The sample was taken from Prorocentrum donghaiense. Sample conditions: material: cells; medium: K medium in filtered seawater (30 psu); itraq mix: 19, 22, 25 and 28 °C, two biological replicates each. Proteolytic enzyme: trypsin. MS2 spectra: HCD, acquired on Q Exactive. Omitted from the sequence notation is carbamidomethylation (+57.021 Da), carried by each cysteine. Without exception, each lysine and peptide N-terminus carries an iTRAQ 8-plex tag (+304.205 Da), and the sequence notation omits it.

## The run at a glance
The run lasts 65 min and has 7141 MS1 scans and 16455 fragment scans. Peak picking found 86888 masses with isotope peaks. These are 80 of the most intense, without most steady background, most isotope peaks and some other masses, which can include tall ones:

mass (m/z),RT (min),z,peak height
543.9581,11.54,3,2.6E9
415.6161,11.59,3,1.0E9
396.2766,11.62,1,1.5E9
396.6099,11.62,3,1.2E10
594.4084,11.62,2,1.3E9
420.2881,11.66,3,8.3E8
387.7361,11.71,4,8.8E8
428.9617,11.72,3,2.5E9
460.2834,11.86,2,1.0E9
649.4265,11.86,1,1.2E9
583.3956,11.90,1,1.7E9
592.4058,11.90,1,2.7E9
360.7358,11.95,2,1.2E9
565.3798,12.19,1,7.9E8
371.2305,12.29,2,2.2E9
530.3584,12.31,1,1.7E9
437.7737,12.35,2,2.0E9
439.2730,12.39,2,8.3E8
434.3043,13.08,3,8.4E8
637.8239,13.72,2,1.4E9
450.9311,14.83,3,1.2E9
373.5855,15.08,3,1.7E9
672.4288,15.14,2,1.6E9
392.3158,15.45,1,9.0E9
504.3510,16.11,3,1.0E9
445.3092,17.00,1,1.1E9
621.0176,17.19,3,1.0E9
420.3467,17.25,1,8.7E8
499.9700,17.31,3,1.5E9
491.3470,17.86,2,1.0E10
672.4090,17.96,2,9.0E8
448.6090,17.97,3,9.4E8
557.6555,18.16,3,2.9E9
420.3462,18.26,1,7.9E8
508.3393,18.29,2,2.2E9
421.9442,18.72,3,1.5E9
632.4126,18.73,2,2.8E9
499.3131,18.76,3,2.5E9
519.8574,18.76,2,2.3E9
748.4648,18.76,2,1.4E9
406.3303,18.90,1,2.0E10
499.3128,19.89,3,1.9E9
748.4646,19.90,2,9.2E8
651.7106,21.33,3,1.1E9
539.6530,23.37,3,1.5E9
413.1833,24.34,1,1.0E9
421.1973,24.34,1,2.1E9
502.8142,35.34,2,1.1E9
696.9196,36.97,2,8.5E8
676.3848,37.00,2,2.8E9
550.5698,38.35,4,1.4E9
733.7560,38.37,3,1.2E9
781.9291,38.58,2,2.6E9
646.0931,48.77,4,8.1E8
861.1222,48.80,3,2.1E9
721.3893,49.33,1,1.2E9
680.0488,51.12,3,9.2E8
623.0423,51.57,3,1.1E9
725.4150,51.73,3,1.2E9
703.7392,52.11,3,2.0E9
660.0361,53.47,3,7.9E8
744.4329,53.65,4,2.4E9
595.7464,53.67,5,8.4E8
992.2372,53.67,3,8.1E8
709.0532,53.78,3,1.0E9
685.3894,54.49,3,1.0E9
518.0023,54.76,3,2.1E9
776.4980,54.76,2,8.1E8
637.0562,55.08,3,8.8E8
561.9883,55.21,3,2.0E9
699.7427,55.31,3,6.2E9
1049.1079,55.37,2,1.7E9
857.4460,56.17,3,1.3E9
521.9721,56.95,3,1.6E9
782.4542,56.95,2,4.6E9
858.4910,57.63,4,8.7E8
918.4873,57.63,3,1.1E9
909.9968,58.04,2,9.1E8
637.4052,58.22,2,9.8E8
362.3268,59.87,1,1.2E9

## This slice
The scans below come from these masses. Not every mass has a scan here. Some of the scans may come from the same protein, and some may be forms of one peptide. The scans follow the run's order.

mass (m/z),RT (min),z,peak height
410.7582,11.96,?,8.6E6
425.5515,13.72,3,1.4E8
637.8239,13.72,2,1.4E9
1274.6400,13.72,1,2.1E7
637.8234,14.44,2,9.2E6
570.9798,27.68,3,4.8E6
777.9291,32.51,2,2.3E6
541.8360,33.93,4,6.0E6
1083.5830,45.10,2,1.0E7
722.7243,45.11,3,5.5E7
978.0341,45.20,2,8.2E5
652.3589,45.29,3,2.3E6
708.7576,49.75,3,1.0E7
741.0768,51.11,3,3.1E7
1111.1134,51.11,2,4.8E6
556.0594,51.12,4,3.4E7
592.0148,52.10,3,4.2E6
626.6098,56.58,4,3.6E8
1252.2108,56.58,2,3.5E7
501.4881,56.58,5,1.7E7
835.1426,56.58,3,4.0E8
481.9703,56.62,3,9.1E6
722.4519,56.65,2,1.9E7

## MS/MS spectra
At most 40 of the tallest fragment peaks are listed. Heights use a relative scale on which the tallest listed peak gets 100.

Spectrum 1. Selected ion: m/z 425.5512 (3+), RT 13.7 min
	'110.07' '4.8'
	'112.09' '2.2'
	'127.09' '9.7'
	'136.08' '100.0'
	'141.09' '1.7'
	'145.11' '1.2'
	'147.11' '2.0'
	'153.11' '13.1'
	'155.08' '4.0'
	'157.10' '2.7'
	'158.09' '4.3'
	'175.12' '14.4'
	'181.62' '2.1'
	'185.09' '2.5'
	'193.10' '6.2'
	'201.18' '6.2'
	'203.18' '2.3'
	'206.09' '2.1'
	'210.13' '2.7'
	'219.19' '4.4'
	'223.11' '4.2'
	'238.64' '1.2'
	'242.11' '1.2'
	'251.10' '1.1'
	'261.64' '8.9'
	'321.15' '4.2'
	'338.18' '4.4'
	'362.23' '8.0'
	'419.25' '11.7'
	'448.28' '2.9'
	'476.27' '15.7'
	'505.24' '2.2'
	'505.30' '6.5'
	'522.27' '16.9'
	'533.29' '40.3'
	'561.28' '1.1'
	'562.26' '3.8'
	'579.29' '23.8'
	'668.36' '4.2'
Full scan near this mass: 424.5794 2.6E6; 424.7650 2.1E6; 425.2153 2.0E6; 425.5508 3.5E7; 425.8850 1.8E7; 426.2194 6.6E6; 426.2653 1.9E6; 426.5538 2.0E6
Ranking:
- GGGGYGPSYR (99%)
Source protein: Serine/threonine-protein phosphatase (PCOR1329_LOCUS66349, A0ABN9WG58, Prorocentrum cordatum)
Fragment annotation: 112.09 [imm. R-NH3], 127.09 [GP-CO internal], 136.08 [imm. Y], 155.08 [GP internal], 157.10 [PS-CO internal], 158.09 [y1-NH3], 175.12 [y1], 185.09 [PS internal], 223.11 [SY-CO internal], 242.11 [GPS internal], 251.10 [SY internal], 261.64 [y4++], 321.15 [y2-NH3], 338.18 [y2], 362.23 [b1], 419.25 [b2], 448.28 [a3], 476.27 [b3], 505.24 [y4-NH3], 505.30 [a4], 522.27 [y4], 533.29 [b4], 561.28 [y5-H2O], 562.26 [y5-NH3], 579.29 [y5]

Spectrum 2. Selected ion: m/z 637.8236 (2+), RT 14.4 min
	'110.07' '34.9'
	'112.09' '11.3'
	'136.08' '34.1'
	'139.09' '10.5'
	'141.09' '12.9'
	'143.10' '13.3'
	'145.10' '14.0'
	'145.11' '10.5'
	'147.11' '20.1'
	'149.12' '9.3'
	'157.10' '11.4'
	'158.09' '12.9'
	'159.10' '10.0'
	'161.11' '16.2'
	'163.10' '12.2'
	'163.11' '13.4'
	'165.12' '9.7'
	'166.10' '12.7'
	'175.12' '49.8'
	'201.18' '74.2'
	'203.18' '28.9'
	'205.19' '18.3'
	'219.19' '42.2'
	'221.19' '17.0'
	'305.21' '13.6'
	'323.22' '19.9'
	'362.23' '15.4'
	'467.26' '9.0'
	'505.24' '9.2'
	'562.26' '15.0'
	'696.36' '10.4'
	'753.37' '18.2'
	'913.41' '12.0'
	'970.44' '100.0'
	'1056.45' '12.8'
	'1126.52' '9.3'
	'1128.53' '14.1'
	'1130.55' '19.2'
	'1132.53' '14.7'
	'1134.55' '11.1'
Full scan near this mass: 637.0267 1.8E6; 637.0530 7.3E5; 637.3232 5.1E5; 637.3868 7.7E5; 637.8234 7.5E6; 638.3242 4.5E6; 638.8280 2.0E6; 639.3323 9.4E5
Ranking:
- GGGGYGPSYR (90%)
Source protein: Serine/threonine-protein phosphatase (PCOR1329_LOCUS66349, A0ABN9WG58, Prorocentrum cordatum)
Fragment annotation: 112.09 [imm. R-NH3], 136.08 [imm. Y], 158.09 [y1-NH3], 175.12 [y1], 362.23 [b1], 505.24 [y4-NH3], 562.26 [y5-NH3], 696.36 [b5], 753.37 [b6], 913.41 [y9]

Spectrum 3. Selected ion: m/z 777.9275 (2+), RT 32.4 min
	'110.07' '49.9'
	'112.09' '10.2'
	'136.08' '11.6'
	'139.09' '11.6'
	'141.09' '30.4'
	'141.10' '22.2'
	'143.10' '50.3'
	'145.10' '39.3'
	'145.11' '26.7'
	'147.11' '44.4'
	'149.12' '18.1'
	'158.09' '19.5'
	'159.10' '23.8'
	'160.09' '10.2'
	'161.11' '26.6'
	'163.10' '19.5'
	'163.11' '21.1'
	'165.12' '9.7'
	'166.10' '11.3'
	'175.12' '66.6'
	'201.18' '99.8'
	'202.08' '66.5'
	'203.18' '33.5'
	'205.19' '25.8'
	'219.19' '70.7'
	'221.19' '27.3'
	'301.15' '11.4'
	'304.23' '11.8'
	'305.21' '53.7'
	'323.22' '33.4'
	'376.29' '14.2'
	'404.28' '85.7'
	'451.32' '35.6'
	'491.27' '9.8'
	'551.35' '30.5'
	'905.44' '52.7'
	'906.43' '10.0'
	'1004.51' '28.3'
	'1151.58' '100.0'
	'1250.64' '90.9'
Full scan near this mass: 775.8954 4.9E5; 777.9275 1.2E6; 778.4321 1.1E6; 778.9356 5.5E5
Ranking:
- VFVGGLSQNSSR (70%)
Source protein: RRM domain-containing protein (PCOR1329_LOCUS65005, A0ABN9W8J5, Prorocentrum cordatum), if the peptide is right
Fragment annotation: 112.09 [imm. R-NH3], 158.09 [y1-NH3], 175.12 [y1], 376.29 [a1], 404.28 [b1], 551.35 [b2], 905.44 [y9], 1004.51 [y10], 1151.58 [y11]

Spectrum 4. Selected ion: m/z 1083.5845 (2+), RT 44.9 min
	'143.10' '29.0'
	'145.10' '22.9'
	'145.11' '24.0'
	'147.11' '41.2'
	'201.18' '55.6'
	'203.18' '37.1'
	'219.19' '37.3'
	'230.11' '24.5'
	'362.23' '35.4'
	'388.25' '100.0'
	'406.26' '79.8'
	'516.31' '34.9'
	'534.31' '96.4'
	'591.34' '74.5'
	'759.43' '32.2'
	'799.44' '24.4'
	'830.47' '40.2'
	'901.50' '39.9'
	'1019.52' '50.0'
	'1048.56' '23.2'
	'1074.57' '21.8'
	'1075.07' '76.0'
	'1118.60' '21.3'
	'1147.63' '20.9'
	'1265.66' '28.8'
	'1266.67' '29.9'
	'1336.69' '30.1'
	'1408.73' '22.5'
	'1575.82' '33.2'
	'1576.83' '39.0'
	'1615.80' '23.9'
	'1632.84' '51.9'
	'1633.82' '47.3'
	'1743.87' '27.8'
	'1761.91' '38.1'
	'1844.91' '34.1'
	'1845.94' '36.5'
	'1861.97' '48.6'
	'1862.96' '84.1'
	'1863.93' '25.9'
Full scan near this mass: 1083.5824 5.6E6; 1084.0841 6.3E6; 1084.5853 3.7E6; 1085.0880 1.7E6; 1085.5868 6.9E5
Ranking:
- TQGPAAAFVGYGGVTVRPN (99%)
Source protein: phosphoserine phosphatase (PCOR1329_LOCUS36583, A0ABN9T8E8, Prorocentrum cordatum)
Fragment annotation: 230.11 [y2], 406.26 [b1], 516.31 [b2-H2O], 534.31 [b2], 591.34 [b3], 759.43 [b5], 799.44 [y8], 830.47 [b6], 901.50 [b7], 1019.52 [y10], 1048.56 [b8], 1074.57 [parent-H2O++], 1075.07 [parent-NH3++], 1118.60 [y11], 1147.63 [b9], 1265.66 [y12], 1336.69 [y13], 1575.82 [y16], 1576.83 [y16 iso1], 1615.80 [y17-NH3], 1632.84 [y17], 1743.87 [y18-NH3]

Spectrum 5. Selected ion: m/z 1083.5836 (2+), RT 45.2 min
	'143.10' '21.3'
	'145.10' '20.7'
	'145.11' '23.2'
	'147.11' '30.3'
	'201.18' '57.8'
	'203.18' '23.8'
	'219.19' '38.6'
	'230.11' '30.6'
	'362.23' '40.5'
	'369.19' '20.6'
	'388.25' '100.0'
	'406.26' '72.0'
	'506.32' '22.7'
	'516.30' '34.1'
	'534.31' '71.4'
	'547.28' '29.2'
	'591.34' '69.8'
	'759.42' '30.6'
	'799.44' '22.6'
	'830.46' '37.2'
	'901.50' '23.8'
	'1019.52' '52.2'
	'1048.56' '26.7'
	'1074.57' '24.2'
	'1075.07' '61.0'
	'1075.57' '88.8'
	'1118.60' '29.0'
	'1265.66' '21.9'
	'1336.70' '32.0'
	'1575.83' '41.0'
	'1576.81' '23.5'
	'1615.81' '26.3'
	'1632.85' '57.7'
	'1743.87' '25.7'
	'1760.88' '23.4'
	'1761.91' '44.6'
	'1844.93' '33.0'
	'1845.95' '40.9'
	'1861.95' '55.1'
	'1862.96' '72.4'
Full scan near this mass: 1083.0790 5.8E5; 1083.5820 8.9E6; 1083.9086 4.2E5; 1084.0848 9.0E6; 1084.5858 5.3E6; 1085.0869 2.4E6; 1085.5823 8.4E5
Same precursor as scan 4 and at about the same time. The peaks in common include that scan's y2, y8, y10, y11, y12, y13, y16 and y17.
Ranking:
- TQGPAAAFVGYGGVTVRPN (99%)
Source protein: phosphoserine phosphatase (PCOR1329_LOCUS36583, A0ABN9T8E8, Prorocentrum cordatum)
Fragment annotation: 230.11 [y2], 369.19 [y3-NH3], 406.26 [b1], 506.32 [a2], 516.30 [b2-H2O], 534.31 [b2], 591.34 [b3], 759.42 [b5], 799.44 [y8], 830.46 [b6], 901.50 [b7], 1019.52 [y10], 1048.56 [b8], 1074.57 [parent-H2O++], 1075.07 [parent-NH3++], 1075.57 [parent-NH3++ iso1], 1118.60 [y11], 1265.66 [y12], 1336.70 [y13], 1575.83 [y16], 1615.81 [y17-NH3], 1632.85 [y17], 1743.87 [y18-NH3], 1760.88 [y18]

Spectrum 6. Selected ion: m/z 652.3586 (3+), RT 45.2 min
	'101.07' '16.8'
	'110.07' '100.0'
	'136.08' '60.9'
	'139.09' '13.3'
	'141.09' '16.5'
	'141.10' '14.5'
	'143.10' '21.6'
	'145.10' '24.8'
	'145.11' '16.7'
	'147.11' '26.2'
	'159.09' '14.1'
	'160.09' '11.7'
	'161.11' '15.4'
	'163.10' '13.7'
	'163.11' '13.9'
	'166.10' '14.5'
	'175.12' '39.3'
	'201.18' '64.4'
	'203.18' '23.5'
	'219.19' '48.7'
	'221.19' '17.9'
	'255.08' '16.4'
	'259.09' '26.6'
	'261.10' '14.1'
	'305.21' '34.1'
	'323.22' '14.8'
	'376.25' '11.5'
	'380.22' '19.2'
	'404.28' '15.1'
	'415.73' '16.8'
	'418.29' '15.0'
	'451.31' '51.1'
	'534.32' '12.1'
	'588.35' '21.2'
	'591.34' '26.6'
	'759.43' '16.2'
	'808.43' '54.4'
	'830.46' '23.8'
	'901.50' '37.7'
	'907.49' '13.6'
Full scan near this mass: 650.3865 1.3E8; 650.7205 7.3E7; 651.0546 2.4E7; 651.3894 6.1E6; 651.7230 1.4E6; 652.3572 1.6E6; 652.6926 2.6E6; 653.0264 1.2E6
Against scan 5, the neutral mass is about 211.10 Da lighter. The peaks in common include that scan's b2, b3, b5, b6 and b7. Moved by the same mass: that scan's y8 to 588.35 (y6 here), y10 to 808.43 (y8 here), y11 to 907.49 (y9 here).
Ranking:
- TQGPAAAFVGYGGVTVR (99%)
Source protein: phosphoserine phosphatase (PCOR1329_LOCUS36583, A0ABN9T8E8, Prorocentrum cordatum)
Fragment annotation: 101.07 [imm. Q], 136.08 [imm. Y], 175.12 [y1], 305.21 [whole tag], 534.32 [b2], 588.35 [y6], 591.34 [b3], 759.43 [b5], 808.43 [y8], 830.46 [b6], 901.50 [b7], 907.49 [y9]

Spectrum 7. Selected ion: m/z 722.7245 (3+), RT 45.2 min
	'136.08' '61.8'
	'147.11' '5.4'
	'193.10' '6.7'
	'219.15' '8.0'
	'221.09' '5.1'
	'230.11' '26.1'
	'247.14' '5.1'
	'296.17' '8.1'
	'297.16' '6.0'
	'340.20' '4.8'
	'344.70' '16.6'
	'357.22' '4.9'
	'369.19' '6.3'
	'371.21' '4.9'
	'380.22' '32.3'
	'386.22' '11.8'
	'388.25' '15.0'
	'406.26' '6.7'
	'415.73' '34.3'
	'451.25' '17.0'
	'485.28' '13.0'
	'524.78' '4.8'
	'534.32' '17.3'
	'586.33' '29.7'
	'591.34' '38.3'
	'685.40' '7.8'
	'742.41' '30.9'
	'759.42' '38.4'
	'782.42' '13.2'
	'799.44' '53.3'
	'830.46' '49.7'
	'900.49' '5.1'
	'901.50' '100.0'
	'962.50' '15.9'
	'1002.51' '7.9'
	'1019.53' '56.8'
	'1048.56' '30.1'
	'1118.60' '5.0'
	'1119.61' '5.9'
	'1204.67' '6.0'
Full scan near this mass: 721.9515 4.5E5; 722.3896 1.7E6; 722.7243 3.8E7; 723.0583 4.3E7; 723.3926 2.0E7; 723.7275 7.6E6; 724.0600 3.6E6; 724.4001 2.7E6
Same neutral mass as scan 5, at another charge and at about the same time. Recurring here: that scan's b5, b6, b7, b8, y2, y8, y10 and y11.
Ranking:
- TQGPAAAFVGYGGVTVRPN (99%)
Source protein: phosphoserine phosphatase (PCOR1329_LOCUS36583, A0ABN9T8E8, Prorocentrum cordatum)
Fragment annotation: 136.08 [imm. Y], 193.10 [GY-CO internal], 219.15 [FV-CO internal], 221.09 [GY internal], 230.11 [y2], 247.14 [FV internal], 297.16 [GPAA internal], 357.22 [TVR internal], 369.19 [y3-NH3], 386.22 [y3], 406.26 [b1], 485.28 [y4], 534.32 [b2], 586.33 [y5], 591.34 [b3], 685.40 [y6], 742.41 [y7], 759.42 [b5], 782.42 [y8-NH3], 799.44 [y8], 830.46 [b6], 901.50 [b7], 962.50 [y9], 1002.51 [y10-NH3], 1019.53 [y10], 1048.56 [b8], 1118.60 [y11], 1119.61 [y11 iso1], 1204.67 [b10]

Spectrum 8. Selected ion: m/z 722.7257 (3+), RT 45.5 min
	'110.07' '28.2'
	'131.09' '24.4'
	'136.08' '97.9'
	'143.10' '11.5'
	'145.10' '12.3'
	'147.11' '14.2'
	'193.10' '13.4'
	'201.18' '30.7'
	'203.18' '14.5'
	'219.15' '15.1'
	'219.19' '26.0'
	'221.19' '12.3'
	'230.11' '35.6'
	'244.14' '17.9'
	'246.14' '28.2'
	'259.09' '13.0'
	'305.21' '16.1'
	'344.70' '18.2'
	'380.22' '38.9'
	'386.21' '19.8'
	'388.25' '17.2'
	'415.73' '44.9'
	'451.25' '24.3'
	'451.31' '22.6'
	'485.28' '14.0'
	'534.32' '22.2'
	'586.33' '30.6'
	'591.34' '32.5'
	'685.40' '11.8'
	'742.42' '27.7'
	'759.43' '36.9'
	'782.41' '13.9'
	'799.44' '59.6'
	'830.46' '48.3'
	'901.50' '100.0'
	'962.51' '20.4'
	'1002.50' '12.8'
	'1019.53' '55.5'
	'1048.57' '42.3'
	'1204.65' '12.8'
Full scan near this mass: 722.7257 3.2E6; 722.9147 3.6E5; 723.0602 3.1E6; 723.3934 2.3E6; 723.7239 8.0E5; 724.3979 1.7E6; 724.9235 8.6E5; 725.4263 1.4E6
The same neutral mass as scan 4, in a different charge state. The peaks in common include that scan's b3, b5, b6, b7, b8, y2, y8 and y10.
Ranking:
- TQGPAAAFVGYGGVTVRPN (99%)
Source protein: phosphoserine phosphatase (PCOR1329_LOCUS36583, A0ABN9T8E8, Prorocentrum cordatum)
Fragment annotation: 136.08 [imm. Y], 230.11 [y2], 386.21 [y3], 485.28 [y4], 534.32 [b2], 586.33 [y5], 591.34 [b3], 685.40 [y6], 742.42 [y7], 759.43 [b5], 782.41 [y8-NH3], 799.44 [y8], 830.46 [b6], 901.50 [b7], 962.51 [y9], 1002.50 [y10-NH3], 1019.53 [y10], 1048.57 [b8], 1204.65 [b10]

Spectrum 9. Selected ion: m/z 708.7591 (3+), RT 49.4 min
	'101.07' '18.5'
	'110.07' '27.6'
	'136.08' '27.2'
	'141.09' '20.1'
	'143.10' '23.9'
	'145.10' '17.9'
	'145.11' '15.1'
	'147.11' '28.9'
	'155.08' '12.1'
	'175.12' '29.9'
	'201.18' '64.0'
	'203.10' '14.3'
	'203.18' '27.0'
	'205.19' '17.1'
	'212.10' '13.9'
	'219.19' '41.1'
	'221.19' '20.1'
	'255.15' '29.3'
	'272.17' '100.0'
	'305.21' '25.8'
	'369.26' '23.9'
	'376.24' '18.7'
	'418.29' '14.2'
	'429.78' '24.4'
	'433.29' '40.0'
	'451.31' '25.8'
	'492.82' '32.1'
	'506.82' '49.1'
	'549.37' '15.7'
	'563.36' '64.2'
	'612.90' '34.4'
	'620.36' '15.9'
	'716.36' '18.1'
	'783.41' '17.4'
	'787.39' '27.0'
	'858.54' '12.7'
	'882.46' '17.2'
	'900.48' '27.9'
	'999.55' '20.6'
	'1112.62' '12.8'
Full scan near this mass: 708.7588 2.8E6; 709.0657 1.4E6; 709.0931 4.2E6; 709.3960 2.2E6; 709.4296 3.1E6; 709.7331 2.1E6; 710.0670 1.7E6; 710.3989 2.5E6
Ranking:
- KQFLVLASVEEPR (99%)
Source protein: Uncharacterized protein (PCOR1329_LOCUS1933, A0ABN9PCZ0, Prorocentrum cordatum)
Fragment annotation: 101.07 [imm. Q], 175.12 [y1], 255.15 [y2-NH3], 272.17 [y2], 369.26 [b1++], 433.29 [b2++], 506.82 [b3++], 563.36 [b4++], 612.90 [b5++], 716.36 [y6], 787.39 [y7], 882.46 [y8-H2O], 900.48 [y8], 999.55 [y9], 1112.62 [y10]

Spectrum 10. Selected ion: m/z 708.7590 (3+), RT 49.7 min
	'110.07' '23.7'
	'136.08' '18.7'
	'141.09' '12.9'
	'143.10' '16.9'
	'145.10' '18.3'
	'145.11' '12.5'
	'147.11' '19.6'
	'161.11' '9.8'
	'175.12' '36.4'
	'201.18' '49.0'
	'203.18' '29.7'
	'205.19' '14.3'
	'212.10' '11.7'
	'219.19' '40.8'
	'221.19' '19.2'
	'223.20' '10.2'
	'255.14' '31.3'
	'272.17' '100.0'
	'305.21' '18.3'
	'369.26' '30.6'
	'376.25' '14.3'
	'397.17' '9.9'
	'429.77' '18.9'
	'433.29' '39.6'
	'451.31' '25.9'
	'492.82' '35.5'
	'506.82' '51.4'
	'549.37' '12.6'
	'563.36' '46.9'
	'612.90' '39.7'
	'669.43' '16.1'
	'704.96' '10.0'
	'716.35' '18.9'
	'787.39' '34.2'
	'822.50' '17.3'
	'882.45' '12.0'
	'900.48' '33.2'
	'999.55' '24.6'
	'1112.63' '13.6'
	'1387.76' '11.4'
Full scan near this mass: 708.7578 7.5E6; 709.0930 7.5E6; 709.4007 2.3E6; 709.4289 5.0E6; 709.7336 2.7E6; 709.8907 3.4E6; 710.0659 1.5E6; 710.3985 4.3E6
The same precursor as scan 9 and at about the same time. The peaks in common include scan 9's b5++, y1, y2, y6, y7, y8, y9 and y10.
Ranking:
- KQFLVLASVEEPR (99%)
Source protein: Uncharacterized protein (PCOR1329_LOCUS1933, A0ABN9PCZ0, Prorocentrum cordatum)
Fragment annotation: 175.12 [y1], 255.14 [y2-NH3], 272.17 [y2], 305.21 [whole tag], 369.26 [b1++], 433.29 [b2++], 506.82 [b3++], 563.36 [b4++], 612.90 [b5++], 669.43 [b6++], 704.96 [b7++], 716.35 [y6], 787.39 [y7], 882.45 [y8-H2O], 900.48 [y8], 999.55 [y9], 1112.63 [y10], 1387.76 [y12]

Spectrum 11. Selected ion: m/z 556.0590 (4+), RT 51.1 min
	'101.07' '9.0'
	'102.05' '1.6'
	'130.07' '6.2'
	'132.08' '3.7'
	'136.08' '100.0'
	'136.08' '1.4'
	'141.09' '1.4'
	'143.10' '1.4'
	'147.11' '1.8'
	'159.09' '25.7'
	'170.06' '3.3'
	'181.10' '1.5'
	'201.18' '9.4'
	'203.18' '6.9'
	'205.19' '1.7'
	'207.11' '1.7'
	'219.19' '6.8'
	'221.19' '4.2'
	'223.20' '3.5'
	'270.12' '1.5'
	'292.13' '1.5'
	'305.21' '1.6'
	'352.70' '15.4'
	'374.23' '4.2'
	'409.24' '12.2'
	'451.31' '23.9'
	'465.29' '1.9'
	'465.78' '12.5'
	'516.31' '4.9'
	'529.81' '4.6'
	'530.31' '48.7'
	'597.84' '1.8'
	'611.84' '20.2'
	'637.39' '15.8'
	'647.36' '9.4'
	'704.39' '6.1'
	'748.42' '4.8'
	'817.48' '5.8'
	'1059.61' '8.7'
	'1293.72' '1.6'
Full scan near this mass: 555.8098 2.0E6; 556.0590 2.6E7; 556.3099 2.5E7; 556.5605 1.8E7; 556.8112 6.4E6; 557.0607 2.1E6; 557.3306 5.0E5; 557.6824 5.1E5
Ranking:
- RQDIIEYAYQWK (99%)
Source protein: Uncharacterized protein (PCOR1329_LOCUS1933, A0ABN9PCZ0, Prorocentrum cordatum)
Fragment annotation: 101.07 [imm. Q], 102.05 [imm. E], 136.08 [imm. Y], 159.09 [imm. W], 292.13 [YQ internal], 352.70 [b3++], 409.24 [b4++], 451.31 [y1], 465.78 [b5++], 530.31 [b6++], 611.84 [b7++], 637.39 [y2], 647.36 [b8++], 704.39 [b3], 748.42 [y3-NH3], 817.48 [b4], 1059.61 [b6], 1293.72 [b8]

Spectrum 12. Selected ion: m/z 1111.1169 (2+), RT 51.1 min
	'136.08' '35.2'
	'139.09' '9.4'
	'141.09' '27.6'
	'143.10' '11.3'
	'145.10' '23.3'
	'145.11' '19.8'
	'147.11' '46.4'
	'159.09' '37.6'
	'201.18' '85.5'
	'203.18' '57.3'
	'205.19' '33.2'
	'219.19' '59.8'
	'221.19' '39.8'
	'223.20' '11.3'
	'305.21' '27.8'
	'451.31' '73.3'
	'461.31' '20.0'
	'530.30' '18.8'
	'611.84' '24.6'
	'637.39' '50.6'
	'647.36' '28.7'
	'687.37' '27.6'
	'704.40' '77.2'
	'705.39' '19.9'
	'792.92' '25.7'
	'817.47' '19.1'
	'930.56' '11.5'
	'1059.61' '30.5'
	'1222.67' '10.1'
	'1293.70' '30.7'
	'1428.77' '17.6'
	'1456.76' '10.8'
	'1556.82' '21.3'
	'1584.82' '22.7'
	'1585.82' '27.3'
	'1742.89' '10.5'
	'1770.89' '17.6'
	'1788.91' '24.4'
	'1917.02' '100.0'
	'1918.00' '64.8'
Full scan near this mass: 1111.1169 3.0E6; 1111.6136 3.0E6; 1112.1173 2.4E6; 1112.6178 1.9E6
The same neutral mass as scan 11, at another charge and at about the same time. Recurring here: that scan's b4, b6, b6++, b7++, b8, b8++, y1 and y2.
Ranking:
- RQDIIEYAYQWK (99%)
Source protein: Uncharacterized protein (PCOR1329_LOCUS1933, A0ABN9PCZ0, Prorocentrum cordatum)
Fragment annotation: 136.08 [imm. Y], 159.09 [imm. W], 305.21 [whole tag], 451.31 [y1], 461.31 [b1], 530.30 [b6++], 611.84 [b7++], 637.39 [y2], 647.36 [b8++], 687.37 [b3-NH3], 704.40 [b3], 792.92 [b10++], 817.47 [b4], 930.56 [b5], 1059.61 [b6], 1222.67 [b7], 1293.70 [b8], 1428.77 [a9], 1456.76 [b9], 1556.82 [a10], 1584.82 [b10], 1585.82 [b10 iso1], 1742.89 [y11-H2O], 1770.89 [b11]

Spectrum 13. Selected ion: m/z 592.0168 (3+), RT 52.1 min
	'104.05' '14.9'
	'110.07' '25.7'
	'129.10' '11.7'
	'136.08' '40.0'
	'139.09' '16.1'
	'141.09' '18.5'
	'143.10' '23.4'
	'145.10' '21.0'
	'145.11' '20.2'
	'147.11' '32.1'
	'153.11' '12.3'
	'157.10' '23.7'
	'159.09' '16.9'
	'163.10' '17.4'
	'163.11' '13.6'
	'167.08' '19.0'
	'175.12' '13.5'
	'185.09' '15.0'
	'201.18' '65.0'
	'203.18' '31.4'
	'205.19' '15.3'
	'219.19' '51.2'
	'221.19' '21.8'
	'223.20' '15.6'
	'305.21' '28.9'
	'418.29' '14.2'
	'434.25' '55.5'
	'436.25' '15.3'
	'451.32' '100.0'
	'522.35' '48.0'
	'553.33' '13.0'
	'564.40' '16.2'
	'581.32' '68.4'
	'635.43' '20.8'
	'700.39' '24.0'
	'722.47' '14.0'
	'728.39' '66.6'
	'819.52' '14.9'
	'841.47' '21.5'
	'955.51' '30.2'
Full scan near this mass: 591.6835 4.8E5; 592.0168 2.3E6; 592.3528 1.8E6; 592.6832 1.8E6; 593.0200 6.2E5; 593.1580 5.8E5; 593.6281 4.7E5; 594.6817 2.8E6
Ranking:
- EFFLNPSLAK (99%)
Source protein: Golgi apparatus protein 1 (PCOR1329_LOCUS36203, A0ABN9T706, Prorocentrum cordatum)
Fragment annotation: 157.10 [PS-CO internal], 167.08 [PS-H2O internal], 185.09 [PS internal], 305.21 [whole tag], 434.25 [b1], 451.32 [y1], 522.35 [y2], 553.33 [a2], 581.32 [b2], 635.43 [y3], 700.39 [a3], 722.47 [y4], 728.39 [b3], 819.52 [y5], 841.47 [b4], 955.51 [b5]

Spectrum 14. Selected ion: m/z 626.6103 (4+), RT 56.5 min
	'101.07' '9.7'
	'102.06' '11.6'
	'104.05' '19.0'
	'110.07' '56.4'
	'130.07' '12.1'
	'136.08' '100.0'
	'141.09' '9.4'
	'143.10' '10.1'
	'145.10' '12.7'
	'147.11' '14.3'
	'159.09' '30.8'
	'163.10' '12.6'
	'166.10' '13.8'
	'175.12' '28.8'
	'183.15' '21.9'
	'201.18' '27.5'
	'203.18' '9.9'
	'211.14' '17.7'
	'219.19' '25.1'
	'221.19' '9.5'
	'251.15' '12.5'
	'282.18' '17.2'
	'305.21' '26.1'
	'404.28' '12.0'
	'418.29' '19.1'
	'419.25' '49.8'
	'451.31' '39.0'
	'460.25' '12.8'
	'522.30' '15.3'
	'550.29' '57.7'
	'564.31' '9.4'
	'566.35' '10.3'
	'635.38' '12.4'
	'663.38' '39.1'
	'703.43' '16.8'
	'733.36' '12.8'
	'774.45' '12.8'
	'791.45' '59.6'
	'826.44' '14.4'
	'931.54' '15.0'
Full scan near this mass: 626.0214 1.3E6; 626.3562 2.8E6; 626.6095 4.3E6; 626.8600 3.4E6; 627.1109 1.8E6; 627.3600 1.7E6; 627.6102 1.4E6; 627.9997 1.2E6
Ranking:
- NMLYPLALELHIPQDK (90%)
Source protein: phosphoserine phosphatase (PCOR1329_LOCUS36583, A0ABN9T8E8, Prorocentrum cordatum)
Fragment annotation: 101.07 [imm. Q], 102.06 [imm. E], 104.05 [imm. M], 110.07 [imm. H], 136.08 [imm. Y], 183.15 [PL-CO internal], 211.14 [PL internal], 251.15 [LH internal], 282.18 [PLA internal], 305.21 [whole tag], 419.25 [b1], 451.31 [y1], 522.30 [a2], 550.29 [b2], 566.35 [y2], 635.38 [a3], 663.38 [b3], 791.45 [y4], 826.44 [b4]

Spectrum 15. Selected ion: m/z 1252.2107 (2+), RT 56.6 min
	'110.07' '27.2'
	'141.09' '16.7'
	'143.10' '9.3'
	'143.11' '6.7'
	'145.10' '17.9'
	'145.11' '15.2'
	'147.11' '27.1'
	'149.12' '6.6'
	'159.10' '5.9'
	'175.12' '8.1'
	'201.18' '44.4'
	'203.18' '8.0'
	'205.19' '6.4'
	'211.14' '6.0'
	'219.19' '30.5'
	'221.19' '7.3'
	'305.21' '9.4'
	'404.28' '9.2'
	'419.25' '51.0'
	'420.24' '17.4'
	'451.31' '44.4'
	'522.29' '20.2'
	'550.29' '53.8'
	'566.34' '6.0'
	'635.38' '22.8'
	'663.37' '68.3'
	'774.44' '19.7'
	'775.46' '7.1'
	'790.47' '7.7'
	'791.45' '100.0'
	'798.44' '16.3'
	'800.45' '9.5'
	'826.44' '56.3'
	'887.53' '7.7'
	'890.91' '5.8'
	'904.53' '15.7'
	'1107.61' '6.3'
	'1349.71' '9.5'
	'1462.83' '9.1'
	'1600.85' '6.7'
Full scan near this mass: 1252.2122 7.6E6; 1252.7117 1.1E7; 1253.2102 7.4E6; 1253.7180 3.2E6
The same neutral mass as scan 14, at another charge and at about the same time. Shared peaks include that scan's b1, b2, b3, b4, y1, y2 and y4.
Ranking:
- NMLYPLALELHIPQDK (99%)
Source protein: phosphoserine phosphatase (PCOR1329_LOCUS36583, A0ABN9T8E8, Prorocentrum cordatum)
Fragment annotation: 110.07 [imm. H], 211.14 [PL internal], 305.21 [whole tag], 419.25 [b1], 451.31 [y1], 522.29 [a2], 550.29 [b2], 566.34 [y2], 635.38 [a3], 663.37 [b3], 791.45 [y4], 798.44 [a4], 800.45 [b11++], 826.44 [b4], 904.53 [y5], 1107.61 [b7], 1462.83 [b10]

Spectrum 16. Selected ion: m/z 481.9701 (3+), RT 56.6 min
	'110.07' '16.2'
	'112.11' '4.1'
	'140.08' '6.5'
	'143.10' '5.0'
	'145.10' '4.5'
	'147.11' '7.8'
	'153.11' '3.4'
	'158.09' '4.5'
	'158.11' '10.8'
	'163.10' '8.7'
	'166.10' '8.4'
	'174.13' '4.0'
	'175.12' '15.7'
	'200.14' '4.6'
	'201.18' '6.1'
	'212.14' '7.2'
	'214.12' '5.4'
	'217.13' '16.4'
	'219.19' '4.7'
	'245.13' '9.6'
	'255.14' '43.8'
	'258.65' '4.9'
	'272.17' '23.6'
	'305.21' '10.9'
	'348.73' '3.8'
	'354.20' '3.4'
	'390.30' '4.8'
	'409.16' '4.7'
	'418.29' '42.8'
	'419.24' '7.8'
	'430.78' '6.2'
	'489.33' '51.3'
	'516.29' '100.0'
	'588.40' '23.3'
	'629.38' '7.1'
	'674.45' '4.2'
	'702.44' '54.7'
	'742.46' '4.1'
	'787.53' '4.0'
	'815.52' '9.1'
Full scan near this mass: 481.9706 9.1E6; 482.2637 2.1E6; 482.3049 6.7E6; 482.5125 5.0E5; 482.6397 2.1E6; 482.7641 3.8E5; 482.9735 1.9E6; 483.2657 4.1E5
Ranking:
- IAVNLIPFPR (99%)
Source protein: Tubulin beta chain (PCOR1329_LOCUS55365, A0ABN9V7E4, Prorocentrum cordatum)
Fragment annotation: 158.09 [y1-NH3], 175.12 [y1], 214.12 [VN internal], 217.13 [PF-CO internal], 245.13 [PF internal], 255.14 [y2-NH3], 258.65 [y4++], 272.17 [y2], 305.21 [whole tag], 390.30 [a1], 418.29 [b1], 419.24 [y3], 489.33 [b2], 516.29 [y4], 588.40 [b3], 629.38 [y5], 674.45 [a4], 702.44 [b4], 742.46 [y6], 787.53 [a5], 815.52 [b5]

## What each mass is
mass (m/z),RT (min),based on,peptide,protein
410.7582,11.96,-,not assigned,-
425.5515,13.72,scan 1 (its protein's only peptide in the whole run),GGGGYGPSYR,Serine/threonine-protein phosphatase (A0ABN9WG58) (rests on one peptide)
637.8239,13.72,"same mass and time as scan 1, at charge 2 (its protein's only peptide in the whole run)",GGGGYGPSYR,Serine/threonine-protein phosphatase (A0ABN9WG58) (rests on one peptide)
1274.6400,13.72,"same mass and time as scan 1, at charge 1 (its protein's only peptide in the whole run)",GGGGYGPSYR,Serine/threonine-protein phosphatase (A0ABN9WG58) (rests on one peptide)
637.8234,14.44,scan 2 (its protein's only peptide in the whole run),GGGGYGPSYR,Serine/threonine-protein phosphatase (A0ABN9WG58) (rests on one peptide)
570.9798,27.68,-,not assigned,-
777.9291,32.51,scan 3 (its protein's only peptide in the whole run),VFVGGLSQNSSR (uncertain),"RRM domain-containing protein (A0ABN9W8J5), if the peptide is right (rests on one peptide)"
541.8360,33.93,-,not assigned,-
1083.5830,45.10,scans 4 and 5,TQGPAAAFVGYGGVTVRPN,phosphoserine phosphatase (A0ABN9T8E8)
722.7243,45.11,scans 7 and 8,TQGPAAAFVGYGGVTVRPN,phosphoserine phosphatase (A0ABN9T8E8)
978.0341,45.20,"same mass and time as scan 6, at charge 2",TQGPAAAFVGYGGVTVR,phosphoserine phosphatase (A0ABN9T8E8)
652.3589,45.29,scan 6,TQGPAAAFVGYGGVTVR,phosphoserine phosphatase (A0ABN9T8E8)
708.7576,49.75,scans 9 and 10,KQFLVLASVEEPR,Uncharacterized protein (A0ABN9PCZ0)
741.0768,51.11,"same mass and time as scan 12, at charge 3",RQDIIEYAYQWK,Uncharacterized protein (A0ABN9PCZ0)
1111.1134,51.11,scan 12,RQDIIEYAYQWK,Uncharacterized protein (A0ABN9PCZ0)
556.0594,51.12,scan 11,RQDIIEYAYQWK,Uncharacterized protein (A0ABN9PCZ0)
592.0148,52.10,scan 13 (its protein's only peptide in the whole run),EFFLNPSLAK,Golgi apparatus protein 1 (A0ABN9T706) (rests on one peptide)
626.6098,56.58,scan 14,NMLYPLALELHIPQDK,phosphoserine phosphatase (A0ABN9T8E8)
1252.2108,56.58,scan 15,NMLYPLALELHIPQDK,phosphoserine phosphatase (A0ABN9T8E8)
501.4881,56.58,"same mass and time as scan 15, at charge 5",NMLYPLALELHIPQDK,phosphoserine phosphatase (A0ABN9T8E8)
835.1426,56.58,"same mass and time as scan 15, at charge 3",NMLYPLALELHIPQDK,phosphoserine phosphatase (A0ABN9T8E8)
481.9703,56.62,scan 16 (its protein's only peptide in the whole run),IAVNLIPFPR,Tubulin beta chain (A0ABN9V7E4) (rests on one peptide)
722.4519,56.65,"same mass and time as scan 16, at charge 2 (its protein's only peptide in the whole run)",IAVNLIPFPR,Tubulin beta chain (A0ABN9V7E4) (rests on one peptide)

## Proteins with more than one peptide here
- Scans 4, 5, 6, 7, 8, 14 and 15: 3 peptides of phosphoserine phosphatase (PCOR1329_LOCUS36583, A0ABN9T8E8, Prorocentrum cordatum). These scans cover residues 183-198 and 257-275 of its 631 residues.
- Scans 9, 10, 11 and 12: 2 peptides of Uncharacterized protein (PCOR1329_LOCUS1933, A0ABN9PCZ0, Prorocentrum cordatum). These scans cover residues 33-44 and 72-84 of its 103 residues.